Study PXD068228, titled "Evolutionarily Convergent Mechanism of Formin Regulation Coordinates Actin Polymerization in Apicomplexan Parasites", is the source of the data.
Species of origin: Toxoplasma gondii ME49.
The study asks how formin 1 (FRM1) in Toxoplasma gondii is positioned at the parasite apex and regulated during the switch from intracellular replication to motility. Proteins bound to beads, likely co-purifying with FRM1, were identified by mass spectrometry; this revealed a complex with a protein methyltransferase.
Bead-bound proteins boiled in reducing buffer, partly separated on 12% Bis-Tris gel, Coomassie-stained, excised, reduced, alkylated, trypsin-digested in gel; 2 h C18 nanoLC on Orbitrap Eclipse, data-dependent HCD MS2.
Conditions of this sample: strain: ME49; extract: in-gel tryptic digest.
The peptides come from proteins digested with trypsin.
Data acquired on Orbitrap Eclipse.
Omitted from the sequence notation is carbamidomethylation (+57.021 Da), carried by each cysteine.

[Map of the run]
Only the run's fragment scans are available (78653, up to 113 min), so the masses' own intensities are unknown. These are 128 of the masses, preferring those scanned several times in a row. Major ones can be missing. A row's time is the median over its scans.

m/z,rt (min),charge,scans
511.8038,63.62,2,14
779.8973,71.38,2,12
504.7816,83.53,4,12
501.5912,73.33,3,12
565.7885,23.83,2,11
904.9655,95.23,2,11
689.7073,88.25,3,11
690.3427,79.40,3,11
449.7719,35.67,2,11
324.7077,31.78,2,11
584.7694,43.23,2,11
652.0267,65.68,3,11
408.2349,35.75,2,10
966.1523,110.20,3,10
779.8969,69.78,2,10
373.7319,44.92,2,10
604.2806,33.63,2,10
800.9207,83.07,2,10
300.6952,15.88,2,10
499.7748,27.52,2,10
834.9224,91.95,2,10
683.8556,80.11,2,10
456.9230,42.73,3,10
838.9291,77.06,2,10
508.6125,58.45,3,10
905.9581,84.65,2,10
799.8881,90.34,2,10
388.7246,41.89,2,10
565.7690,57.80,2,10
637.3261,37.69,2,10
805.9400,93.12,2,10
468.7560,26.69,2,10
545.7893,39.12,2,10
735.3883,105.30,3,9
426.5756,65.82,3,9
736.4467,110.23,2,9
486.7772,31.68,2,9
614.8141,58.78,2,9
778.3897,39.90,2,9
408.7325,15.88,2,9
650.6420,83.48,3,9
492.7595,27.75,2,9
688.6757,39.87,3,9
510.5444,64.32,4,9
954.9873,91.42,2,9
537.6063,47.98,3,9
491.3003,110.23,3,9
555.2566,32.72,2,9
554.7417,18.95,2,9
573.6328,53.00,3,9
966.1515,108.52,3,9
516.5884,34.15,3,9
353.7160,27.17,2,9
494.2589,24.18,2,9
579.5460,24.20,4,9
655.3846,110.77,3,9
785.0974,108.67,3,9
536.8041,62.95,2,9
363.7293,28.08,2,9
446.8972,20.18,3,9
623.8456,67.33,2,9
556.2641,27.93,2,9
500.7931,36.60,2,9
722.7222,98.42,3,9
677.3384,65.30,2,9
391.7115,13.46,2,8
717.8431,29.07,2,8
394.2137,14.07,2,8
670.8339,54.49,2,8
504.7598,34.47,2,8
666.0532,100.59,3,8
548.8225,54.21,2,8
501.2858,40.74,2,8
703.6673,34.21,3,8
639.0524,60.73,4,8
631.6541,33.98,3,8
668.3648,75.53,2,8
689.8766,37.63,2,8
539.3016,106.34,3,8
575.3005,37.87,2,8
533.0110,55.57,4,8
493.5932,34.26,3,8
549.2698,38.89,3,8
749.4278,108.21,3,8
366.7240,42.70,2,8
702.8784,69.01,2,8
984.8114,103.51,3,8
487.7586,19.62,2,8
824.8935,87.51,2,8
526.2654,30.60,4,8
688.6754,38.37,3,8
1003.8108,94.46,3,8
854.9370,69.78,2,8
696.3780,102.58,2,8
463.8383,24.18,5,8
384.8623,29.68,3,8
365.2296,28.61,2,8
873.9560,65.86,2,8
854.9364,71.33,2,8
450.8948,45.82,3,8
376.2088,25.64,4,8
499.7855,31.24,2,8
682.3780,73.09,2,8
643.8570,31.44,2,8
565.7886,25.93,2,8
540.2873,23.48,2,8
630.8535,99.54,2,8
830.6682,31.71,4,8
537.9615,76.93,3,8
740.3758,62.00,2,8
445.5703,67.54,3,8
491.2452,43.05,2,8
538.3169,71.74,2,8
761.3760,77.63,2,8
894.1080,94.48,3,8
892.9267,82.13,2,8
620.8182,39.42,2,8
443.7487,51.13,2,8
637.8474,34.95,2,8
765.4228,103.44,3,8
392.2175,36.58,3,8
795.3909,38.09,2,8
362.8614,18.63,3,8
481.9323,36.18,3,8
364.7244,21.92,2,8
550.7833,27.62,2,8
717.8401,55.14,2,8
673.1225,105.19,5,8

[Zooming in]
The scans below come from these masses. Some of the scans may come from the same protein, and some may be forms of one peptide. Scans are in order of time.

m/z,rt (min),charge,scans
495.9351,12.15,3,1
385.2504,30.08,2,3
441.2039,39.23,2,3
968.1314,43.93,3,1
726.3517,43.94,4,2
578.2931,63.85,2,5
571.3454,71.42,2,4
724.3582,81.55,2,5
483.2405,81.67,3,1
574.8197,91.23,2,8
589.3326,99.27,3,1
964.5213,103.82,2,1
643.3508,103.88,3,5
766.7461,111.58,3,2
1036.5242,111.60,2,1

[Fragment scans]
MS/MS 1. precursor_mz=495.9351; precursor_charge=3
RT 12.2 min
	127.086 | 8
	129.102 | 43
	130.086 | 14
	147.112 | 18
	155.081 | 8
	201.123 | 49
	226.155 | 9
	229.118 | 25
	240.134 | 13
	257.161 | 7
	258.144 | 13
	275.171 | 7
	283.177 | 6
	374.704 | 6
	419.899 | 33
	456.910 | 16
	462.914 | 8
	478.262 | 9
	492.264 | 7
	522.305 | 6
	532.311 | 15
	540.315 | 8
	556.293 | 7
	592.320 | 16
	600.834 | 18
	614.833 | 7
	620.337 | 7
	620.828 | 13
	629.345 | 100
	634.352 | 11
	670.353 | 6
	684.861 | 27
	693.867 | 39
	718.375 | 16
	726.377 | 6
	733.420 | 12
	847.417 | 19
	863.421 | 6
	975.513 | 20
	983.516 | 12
Fragment matches: GP-CO internal (127.086) | y1-H2O (129.102) | y1-NH3 (130.086) | y1 (147.112) | GP internal (155.081) | a2 (201.123) | PK internal (226.155) | b2 (229.118) | y2-H2O (257.161) | a3 (258.144) | y2 (275.171) | GPK internal (283.177) | y12³⁺ (419.899) | y13³⁺ (462.914) | y5 (532.311) | PKKEG internal (540.315) | y11-NH3²⁺ (592.320) | y11²⁺ (600.834) | y12-H2O²⁺ (620.337) | y12-NH3²⁺ (620.828) | y12²⁺ (629.345) | b13²⁺ (670.353) | y13-H2O²⁺ (684.861) | y13²⁺ (693.867) | y7 (718.375) | y8 (847.417) | y9 (975.513)
Match: VEGPKKEGESGLQK (prob. 99%)
Source protein: DnaJ domain-containing protein (TGME49_232050, A0A125YZM0)

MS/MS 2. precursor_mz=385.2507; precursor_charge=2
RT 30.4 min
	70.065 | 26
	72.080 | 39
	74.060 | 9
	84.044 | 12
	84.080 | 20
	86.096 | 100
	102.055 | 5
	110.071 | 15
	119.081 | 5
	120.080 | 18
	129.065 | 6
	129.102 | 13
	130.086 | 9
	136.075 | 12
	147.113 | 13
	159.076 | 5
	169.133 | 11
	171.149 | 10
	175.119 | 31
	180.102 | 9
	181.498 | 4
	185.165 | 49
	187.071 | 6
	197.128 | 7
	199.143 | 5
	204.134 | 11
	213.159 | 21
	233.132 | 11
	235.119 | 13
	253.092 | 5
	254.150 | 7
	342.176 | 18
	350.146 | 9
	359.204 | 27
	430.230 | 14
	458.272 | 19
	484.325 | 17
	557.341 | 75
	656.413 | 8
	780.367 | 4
Fragment matches: immonium P (70.065) | immonium V (72.080) | immonium L/I (86.096) | VP-CO internal (169.133) | VV-CO internal (171.149) | y1 (175.119) | a2 (185.165) | VP internal (197.128) | VV internal (199.143) | b2 (213.159) | y3-NH3 (342.176) | y3 (359.204) | y4 (458.272) | y5 (557.341) | y6 (656.413)
Match: LVVVPSR (prob. 99%)
Source protein: DnaJ domain-containing protein (TGME49_232050, A0A125YZM0)

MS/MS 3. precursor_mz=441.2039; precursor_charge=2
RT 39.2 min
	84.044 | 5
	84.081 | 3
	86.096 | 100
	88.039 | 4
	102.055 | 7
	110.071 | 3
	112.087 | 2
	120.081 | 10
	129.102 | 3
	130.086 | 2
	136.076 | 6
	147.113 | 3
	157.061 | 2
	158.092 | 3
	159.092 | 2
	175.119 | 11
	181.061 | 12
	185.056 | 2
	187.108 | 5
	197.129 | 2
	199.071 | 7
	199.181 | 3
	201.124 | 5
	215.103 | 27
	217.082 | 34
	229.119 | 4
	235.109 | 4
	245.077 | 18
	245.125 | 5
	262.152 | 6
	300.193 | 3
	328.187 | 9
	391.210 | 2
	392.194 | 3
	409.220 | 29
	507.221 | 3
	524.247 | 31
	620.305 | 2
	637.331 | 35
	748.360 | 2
Fragment matches: immonium E-H2O (84.044) | immonium L/I (86.096) | a1 (88.039) | immonium E (102.055) | immonium R-NH3 (112.087) | immonium F (120.081) | y1-NH3 (158.092) | y1 (175.119) | LD-CO internal (201.124) | a2 (217.082) | LD internal (229.119) | FS internal (235.109) | b2 (245.077) | y2-NH3 (245.125) | y2 (262.152) | y3-H2O (391.210) | y3-NH3 (392.194) | y3 (409.220) | y4-NH3 (507.221) | y4 (524.247) | y5-NH3 (620.305) | y5 (637.331) | y6-H2O (748.360)
Match: DELDFSR (prob. 99%)
Source protein: DnaJ domain-containing protein (TGME49_232050, A0A125YZM0)

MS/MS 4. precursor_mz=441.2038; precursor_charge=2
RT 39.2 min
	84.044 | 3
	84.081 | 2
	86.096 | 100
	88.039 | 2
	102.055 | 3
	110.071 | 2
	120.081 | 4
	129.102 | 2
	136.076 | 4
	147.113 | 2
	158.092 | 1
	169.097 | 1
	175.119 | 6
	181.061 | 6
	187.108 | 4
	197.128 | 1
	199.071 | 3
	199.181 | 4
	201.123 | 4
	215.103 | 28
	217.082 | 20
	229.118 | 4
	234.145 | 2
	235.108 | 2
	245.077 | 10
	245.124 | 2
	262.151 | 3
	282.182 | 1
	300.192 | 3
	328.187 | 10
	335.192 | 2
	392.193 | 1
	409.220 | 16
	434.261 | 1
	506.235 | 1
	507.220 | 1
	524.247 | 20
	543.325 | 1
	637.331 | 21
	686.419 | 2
Same precursor as scan 3 and at about the same time. Shared peaks include scan 3's b2, y1, y2, y3, y4 and y5.
Fragment matches: immonium E-H2O (84.044) | immonium L/I (86.096) | a1 (88.039) | immonium E (102.055) | immonium F (120.081) | y1-NH3 (158.092) | y1 (175.119) | LD-CO internal (201.123) | a2 (217.082) | LD internal (229.118) | FS internal (235.108) | b2 (245.077) | y2-NH3 (245.124) | y2 (262.151) | y3-NH3 (392.193) | y3 (409.220) | y4-H2O (506.235) | y4-NH3 (507.220) | y4 (524.247) | y5 (637.331)
Match: DELDFSR (prob. 99%)
Source protein: DnaJ domain-containing protein (TGME49_232050, A0A125YZM0)

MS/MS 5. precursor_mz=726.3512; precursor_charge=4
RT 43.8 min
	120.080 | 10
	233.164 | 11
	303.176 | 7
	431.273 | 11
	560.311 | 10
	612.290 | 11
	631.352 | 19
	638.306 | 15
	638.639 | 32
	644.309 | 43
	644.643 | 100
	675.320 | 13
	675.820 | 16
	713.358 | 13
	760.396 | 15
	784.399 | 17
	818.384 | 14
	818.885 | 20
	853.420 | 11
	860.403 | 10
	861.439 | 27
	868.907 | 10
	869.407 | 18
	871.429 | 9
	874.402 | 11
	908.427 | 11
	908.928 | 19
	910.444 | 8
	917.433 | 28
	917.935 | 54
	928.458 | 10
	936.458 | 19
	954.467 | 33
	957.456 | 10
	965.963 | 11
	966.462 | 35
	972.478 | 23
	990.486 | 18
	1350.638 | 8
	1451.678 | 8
Fragment matches: immonium F (120.080) | a2 (233.164) | y2 (303.176) | y3 (431.273) | y4 (560.311) | y5 (631.352) | y18³⁺ (644.309) | y12²⁺ (675.320) | y12²⁺ M+1 (675.820) | b6 (713.358) | y6 (760.396) | b7 (784.399) | y15²⁺ (818.384) | y15²⁺ M+1 (818.885) | b8-H2O (853.420) | y7 (861.439) | y16²⁺ (868.907) | y16²⁺ M+1 (869.407) | b8 (871.429) | y17-H2O²⁺ (908.427) | y17-NH3²⁺ (908.928) | y17²⁺ (917.433) | y17²⁺ M+1 (917.935) | b9-H2O (954.467) | y18²⁺ (965.963) | b9 (972.478) | y8 (990.486)
Match: FLSLHDASTPPTGQTGSSQETEAEKQR (prob. 99%)
Source protein: DnaJ domain-containing protein (TGME49_232050, A0A125YZM0)

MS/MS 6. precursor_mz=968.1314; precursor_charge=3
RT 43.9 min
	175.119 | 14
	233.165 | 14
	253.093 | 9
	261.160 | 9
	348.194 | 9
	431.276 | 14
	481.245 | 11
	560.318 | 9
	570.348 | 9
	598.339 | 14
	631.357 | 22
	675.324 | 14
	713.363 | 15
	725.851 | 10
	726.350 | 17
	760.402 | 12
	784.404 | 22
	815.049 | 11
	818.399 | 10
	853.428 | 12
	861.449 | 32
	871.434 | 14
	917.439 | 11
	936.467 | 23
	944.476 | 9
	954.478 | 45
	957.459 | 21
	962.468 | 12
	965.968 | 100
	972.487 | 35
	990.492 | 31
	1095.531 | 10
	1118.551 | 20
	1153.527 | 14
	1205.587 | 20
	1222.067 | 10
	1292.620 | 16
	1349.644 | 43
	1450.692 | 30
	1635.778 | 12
The same neutral mass as scan 5, in a different charge state and at about the same time. The peaks in common include that scan's y5, y6, y7, y8, y12²⁺, y15²⁺, y17²⁺ and y18²⁺.
Fragment matches: y1 (175.119) | a2 (233.165) | HD internal (253.093) | b2 (261.160) | b3 (348.194) | y3 (431.276) | PPTGQ internal (481.245) | y4 (560.318) | a5 (570.348) | b5 (598.339) | y5 (631.357) | y12²⁺ (675.324) | b6 (713.363) | y13²⁺ (725.851) | y13²⁺ M+1 (726.350) | y6 (760.402) | b7 (784.404) | y15²⁺ (818.399) | b8-H2O (853.428) | y7 (861.449) | b8 (871.434) | y17²⁺ (917.439) | b9-H2O (954.478) | y18-NH3²⁺ (957.459) | p-NH3³⁺ (962.468) | y18²⁺ (965.968) | b9 (972.487) | y8 (990.492) | y21²⁺ (1095.531) | y9 (1118.551) | y10 (1205.587) | y11 (1292.620) | y12 (1349.644) | y13 (1450.692) | y15 (1635.778)
Match: FLSLHDASTPPTGQTGSSQETEAEKQR (prob. 99%)
Source protein: DnaJ domain-containing protein (TGME49_232050, A0A125YZM0)

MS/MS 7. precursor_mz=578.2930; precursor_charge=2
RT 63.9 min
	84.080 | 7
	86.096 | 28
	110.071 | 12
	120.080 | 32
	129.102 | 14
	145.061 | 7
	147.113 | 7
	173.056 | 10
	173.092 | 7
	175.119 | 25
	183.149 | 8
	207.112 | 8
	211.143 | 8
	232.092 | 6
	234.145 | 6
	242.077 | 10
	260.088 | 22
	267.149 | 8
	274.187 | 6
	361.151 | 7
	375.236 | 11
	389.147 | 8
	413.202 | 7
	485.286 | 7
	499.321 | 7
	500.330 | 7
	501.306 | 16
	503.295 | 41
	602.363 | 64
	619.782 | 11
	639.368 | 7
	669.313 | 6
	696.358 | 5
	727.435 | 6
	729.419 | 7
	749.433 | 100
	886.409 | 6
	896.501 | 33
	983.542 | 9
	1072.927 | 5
Fragment matches: immonium F (120.080) | a2 (145.061) | b2 (173.056) | y1 (175.119) | a3 (232.092) | b3-H2O (242.077) | b3 (260.088) | y2 (274.187) | y3 (375.236) | b4-H2O (389.147) | y4-H2O (485.286) | y4 (503.295) | y5 (602.363) | y6 (749.433) | y7 (896.501)
Match: DGSFFVQTVR (prob. 99%)
Source protein: DnaJ domain-containing protein (TGME49_232050, A0A125YZM0)

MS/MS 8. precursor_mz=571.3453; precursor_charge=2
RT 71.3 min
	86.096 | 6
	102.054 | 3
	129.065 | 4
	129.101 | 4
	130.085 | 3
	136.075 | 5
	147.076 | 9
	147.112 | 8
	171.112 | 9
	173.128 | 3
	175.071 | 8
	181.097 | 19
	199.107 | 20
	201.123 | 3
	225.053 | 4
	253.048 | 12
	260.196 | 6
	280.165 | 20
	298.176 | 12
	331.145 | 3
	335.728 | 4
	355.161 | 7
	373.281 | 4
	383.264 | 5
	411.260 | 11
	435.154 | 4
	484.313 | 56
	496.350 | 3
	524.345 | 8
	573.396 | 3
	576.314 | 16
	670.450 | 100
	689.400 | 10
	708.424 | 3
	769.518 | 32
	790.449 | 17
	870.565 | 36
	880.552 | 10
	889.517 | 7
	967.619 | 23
Fragment matches: immonium L/I (86.096) | y1-H2O (129.101) | y1-NH3 (130.085) | a2 (147.076) | y1 (147.112) | PT-CO internal (171.112) | TV-CO internal (173.128) | b2 (175.071) | PT-H2O internal (181.097) | PT internal (199.107) | TV internal (201.123) | y2 (260.196) | PTV-H2O internal (280.165) | PTV internal (298.176) | y6²⁺ (335.728) | b4-H2O (355.161) | y3 (373.281) | PSLL internal (411.260) | y9²⁺ (484.313) | PSLLL internal (524.345) | y5 (573.396) | y6 (670.450) | y7 (769.518) | y8 (870.565) | y9 (967.619)
Match: SSPTVPSLLLK (prob. 99%)
Source protein: DnaJ domain-containing protein (TGME49_232050, A0A125YZM0)

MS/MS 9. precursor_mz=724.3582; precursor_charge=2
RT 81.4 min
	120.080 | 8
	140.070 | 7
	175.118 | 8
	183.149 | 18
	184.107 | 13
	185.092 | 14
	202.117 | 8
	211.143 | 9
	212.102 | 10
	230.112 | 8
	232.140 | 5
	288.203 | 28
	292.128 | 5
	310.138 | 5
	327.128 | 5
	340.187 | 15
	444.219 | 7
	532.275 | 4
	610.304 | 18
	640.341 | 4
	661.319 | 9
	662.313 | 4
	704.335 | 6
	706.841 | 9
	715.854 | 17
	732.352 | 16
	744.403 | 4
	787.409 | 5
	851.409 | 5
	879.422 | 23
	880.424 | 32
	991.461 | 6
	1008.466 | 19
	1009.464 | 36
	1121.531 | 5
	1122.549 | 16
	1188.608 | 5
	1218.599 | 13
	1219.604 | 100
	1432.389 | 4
Fragment matches: immonium F (120.080) | y1 (175.118) | a2 (202.117) | b2-H2O (212.102) | b2 (230.112) | y2 (288.203) | b3-NH3 (310.138) | PLE internal (340.187) | y4 (532.275) | y5 (661.319) | p-NH3²⁺ (715.854) | y6 (732.352) | b7 (787.409) | y7 (879.422) | y8 (1008.466) | y9 (1121.531) | y10 (1218.599)
Match: QTPLEFAEEDLR (prob. 99%)
Source protein: DnaJ domain-containing protein (TGME49_232050, A0A125YZM0)

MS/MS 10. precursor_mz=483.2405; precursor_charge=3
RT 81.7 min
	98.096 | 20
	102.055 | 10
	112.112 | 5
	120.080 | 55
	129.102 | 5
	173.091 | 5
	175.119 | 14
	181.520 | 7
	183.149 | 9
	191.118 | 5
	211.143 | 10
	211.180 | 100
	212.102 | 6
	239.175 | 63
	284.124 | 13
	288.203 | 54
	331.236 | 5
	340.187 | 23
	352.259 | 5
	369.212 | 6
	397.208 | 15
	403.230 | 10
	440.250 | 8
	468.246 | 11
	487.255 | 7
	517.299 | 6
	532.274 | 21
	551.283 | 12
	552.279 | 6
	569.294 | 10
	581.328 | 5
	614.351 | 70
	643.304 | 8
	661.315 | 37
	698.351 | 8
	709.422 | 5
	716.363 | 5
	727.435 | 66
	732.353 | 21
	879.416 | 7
The same neutral mass as scan 9, in a different charge state and at about the same time. The peaks in common include scan 9's y1, y2, y4, y5, y6 and y7.
Fragment matches: immonium E (102.055) | immonium F (120.080) | y1 (175.119) | b2-H2O (212.102) | y2 (288.203) | PLE internal (340.187) | y3 (403.230) | b4 (440.250) | PLEF internal (487.255) | y4 (532.274) | b5-H2O (551.283) | b5 (569.294) | y5-H2O (643.304) | y5 (661.315) | b6-H2O (698.351) | b6 (716.363) | y6 (732.353) | y7 (879.416)
Match: QTPLEFAEEDLR (prob. 99%)
Source protein: DnaJ domain-containing protein (TGME49_232050, A0A125YZM0)

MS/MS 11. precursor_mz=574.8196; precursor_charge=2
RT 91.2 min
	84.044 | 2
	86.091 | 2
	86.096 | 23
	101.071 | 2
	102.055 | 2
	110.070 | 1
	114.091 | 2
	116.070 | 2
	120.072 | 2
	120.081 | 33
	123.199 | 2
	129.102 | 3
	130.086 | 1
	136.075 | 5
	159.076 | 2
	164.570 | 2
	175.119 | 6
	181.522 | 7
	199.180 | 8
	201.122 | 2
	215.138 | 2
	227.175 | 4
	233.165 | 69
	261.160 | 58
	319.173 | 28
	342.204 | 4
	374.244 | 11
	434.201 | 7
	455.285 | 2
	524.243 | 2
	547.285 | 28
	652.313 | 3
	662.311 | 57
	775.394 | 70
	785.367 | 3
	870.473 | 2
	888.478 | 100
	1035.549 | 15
Fragment matches: immonium L/I (86.096) | immonium F (120.081) | y1 (175.119) | LL-CO internal (199.180) | LL internal (227.175) | a2 (233.165) | b2 (261.160) | y3 (319.173) | LLD internal (342.204) | b3 (374.244) | y4 (434.201) | LLDL internal (455.285) | y5 (547.285) | y6 (662.311) | y7 (775.394) | y8-H2O (870.473) | y8 (888.478) | y9 (1035.549)
Match: LFLLDLDGSR (prob. 99%)
Source protein: DnaJ domain-containing protein (TGME49_232050, A0A125YZM0)

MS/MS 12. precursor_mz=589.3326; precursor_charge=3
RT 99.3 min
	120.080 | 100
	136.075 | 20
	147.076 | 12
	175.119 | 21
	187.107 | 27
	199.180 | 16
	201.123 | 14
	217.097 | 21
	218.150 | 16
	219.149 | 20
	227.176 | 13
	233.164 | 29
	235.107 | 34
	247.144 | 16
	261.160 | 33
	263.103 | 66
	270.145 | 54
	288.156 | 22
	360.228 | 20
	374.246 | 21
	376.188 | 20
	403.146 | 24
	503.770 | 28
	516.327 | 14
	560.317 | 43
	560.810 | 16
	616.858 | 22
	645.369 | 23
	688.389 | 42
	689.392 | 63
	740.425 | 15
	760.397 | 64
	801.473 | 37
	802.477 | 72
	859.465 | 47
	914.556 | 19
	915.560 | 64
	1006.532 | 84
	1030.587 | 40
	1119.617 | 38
Fragment matches: immonium F (120.080) | a2 (147.076) | y1 (175.119) | LL-CO internal (199.180) | SL internal (201.123) | VF-CO internal (219.149) | LL internal (227.176) | FL-CO internal (233.164) | VF internal (247.144) | FL internal (261.160) | b3-H2O (270.145) | b3 (288.156) | LVF internal (360.228) | FLL internal (374.246) | y9²⁺ (503.770) | y5 (516.327) | y10²⁺ (560.317) | y11²⁺ (616.858) | y6 (645.369) | y7 (760.397) | y8 (859.465) | y9 (1006.532) | y10 (1119.617)
Match: SSLVFLLFVDEGKGVR (prob. 99%)
Source protein: DnaJ domain-containing protein (TGME49_232050, A0A125YZM0)

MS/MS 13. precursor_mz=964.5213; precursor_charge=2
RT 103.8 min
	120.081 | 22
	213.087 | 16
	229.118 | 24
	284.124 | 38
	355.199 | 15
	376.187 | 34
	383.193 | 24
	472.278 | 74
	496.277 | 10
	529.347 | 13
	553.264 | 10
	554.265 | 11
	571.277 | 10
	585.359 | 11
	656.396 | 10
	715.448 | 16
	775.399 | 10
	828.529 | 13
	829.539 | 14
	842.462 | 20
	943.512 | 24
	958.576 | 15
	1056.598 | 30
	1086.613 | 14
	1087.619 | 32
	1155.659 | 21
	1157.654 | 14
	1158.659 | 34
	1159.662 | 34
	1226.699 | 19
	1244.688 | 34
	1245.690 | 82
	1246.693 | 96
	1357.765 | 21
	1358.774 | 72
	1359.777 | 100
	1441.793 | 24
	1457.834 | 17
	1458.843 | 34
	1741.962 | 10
Fragment matches: y4 (529.347) | b6-H2O (553.264) | b6 (571.277) | y6 (715.448) | y7 (828.529) | y7 M+1 (829.539) | y9 (1086.613) | y10 (1157.654) | y11 (1244.688) | y12 (1357.765)
Match: TSPDAVLSAEEISVLLQR (prob. 90%)
Source protein: DnaJ domain-containing protein (TGME49_232050, A0A125YZM0)

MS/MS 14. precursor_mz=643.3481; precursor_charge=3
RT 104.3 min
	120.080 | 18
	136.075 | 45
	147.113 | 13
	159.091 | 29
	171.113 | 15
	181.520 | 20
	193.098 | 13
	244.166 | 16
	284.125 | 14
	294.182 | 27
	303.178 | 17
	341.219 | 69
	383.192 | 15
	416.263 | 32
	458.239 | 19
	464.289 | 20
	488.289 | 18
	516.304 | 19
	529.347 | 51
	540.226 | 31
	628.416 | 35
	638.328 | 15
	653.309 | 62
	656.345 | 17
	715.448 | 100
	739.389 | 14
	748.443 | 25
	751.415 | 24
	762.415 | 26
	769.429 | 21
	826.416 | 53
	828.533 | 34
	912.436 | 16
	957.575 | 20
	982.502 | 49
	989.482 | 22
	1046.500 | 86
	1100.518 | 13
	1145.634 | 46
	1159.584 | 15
The same neutral mass as scan 13, at another charge and at about the same time. Recurring here: that scan's y4, y6 and y7.
Fragment matches: PDA internal (284.125) | y2 (303.178) | PDAV internal (383.192) | y3 (416.263) | y4 (529.347) | y5 (628.416) | y6 (715.448) | y7 (828.533) | y8 (957.575) | b11 (1100.518)
Match: TSPDAVLSAEEISVLLQR (prob. 90%)
Source protein: DnaJ domain-containing protein (TGME49_232050, A0A125YZM0)
Likely interfering peptide: LGWTPTLLGYSM[+15.9949]QGLFK, 3+, precursor 643.34. Ions: y1 (147.113) | b2 (171.113) | y2 (294.182) | b4 (458.239) | y4 (464.289) | b6 (656.345) | b7 (769.429) | y7 (826.416) | y8 (989.482) | y9 (1046.500) | y10 (1159.584)

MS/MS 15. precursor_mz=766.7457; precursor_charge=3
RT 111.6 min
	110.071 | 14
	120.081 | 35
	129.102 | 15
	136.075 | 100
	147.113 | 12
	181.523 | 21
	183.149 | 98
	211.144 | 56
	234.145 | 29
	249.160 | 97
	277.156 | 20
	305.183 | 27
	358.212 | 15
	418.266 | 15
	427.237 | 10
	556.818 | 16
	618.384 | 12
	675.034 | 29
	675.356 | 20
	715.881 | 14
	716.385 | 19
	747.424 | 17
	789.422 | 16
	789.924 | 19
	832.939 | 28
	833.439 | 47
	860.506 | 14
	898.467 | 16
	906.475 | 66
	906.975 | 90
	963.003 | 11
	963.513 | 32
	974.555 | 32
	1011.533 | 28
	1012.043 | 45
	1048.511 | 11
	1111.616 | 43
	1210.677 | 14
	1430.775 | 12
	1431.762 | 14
Fragment matches: immonium H (110.071) | immonium F (120.081) | y1-H2O (129.102) | immonium Y (136.075) | y1 (147.113) | LP-CO internal (183.149) | LP internal (211.144) | y2 (234.145) | a2 (249.160) | b2 (277.156) | y3 (305.183) | PLF internal (358.212) | y4 (418.266) | y6 (618.384) | y13²⁺ (715.881) | y13²⁺ M+1 (716.385) | y7 (747.424) | y14²⁺ (789.422) | y14²⁺ M+1 (789.924) | y15²⁺ (832.939) | y15²⁺ M+1 (833.439) | y8 (860.506) | y16²⁺ (906.475) | y16²⁺ M+1 (906.975) | y17²⁺ (963.003) | y9 (974.555) | y18²⁺ (1011.533) | y18²⁺ M+1 (1012.043) | y10 (1111.616) | y11 (1210.677) | y13 (1430.775)
Match: YLPLFSFGYVHNLESLLASK (prob. 99%)
Source protein: DnaJ domain-containing protein (TGME49_232050, A0A125YZM0)

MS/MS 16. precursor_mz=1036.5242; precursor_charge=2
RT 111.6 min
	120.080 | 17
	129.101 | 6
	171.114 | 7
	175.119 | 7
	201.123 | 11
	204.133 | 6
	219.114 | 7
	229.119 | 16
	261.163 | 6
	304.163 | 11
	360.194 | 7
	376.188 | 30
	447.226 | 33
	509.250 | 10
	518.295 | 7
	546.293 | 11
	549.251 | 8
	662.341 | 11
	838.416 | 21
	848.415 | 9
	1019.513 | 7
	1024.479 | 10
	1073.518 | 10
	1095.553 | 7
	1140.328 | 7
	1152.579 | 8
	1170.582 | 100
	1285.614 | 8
Fragment matches: immonium F (120.080) | y1-H2O (129.101) | AV internal (171.114) | a2 (201.123) | FA internal (219.114) | b2 (229.119) | b3 (376.188) | b4 (447.226) | PPQW internal (509.250) | a5 (518.295) | b5 (546.293) | y5 (549.251) | y6 (662.341) | y7 (848.415) | y9 (1073.518) | y10-H2O (1152.579) | y10 (1170.582) | y11 (1285.614)
Match: DLFAVLQDPPQWLTDGEK (prob. 99%)
Source protein: DnaJ domain-containing protein (TGME49_232050, A0A125YZM0)

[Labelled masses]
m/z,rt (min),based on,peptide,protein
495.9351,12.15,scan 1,VEGPKKEGESGLQK,DnaJ domain-containing protein (A0A125YZM0)
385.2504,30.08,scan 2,LVVVPSR,DnaJ domain-containing protein (A0A125YZM0)
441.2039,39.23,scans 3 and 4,DELDFSR,DnaJ domain-containing protein (A0A125YZM0)
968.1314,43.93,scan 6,FLSLHDASTPPTGQTGSSQETEAEKQR,DnaJ domain-containing protein (A0A125YZM0)
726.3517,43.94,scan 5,FLSLHDASTPPTGQTGSSQETEAEKQR,DnaJ domain-containing protein (A0A125YZM0)
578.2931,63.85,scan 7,DGSFFVQTVR,DnaJ domain-containing protein (A0A125YZM0)
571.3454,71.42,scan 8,SSPTVPSLLLK,DnaJ domain-containing protein (A0A125YZM0)
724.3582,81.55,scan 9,QTPLEFAEEDLR,DnaJ domain-containing protein (A0A125YZM0)
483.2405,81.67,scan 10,QTPLEFAEEDLR,DnaJ domain-containing protein (A0A125YZM0)
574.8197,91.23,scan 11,LFLLDLDGSR,DnaJ domain-containing protein (A0A125YZM0)
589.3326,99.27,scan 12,SSLVFLLFVDEGKGVR,DnaJ domain-containing protein (A0A125YZM0)
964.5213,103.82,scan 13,TSPDAVLSAEEISVLLQR,DnaJ domain-containing protein (A0A125YZM0)
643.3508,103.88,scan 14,TSPDAVLSAEEISVLLQR,DnaJ domain-containing protein (A0A125YZM0)
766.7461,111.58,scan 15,YLPLFSFGYVHNLESLLASK,DnaJ domain-containing protein (A0A125YZM0)
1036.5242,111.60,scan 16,DLFAVLQDPPQWLTDGEK,DnaJ domain-containing protein (A0A125YZM0)

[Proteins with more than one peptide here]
- Scans 1, 2, 3, 4, 5, 6, 7, 8, 9, 10, 11, 12, 13, 14, 15 and 16: 12 peptides of DnaJ domain-containing protein (TGME49_232050, A0A125YZM0). These scans cover residues 431-448, 454-473, 478-495, 502-529, 589-620, 668-677 and 704-747 of its 869 residues.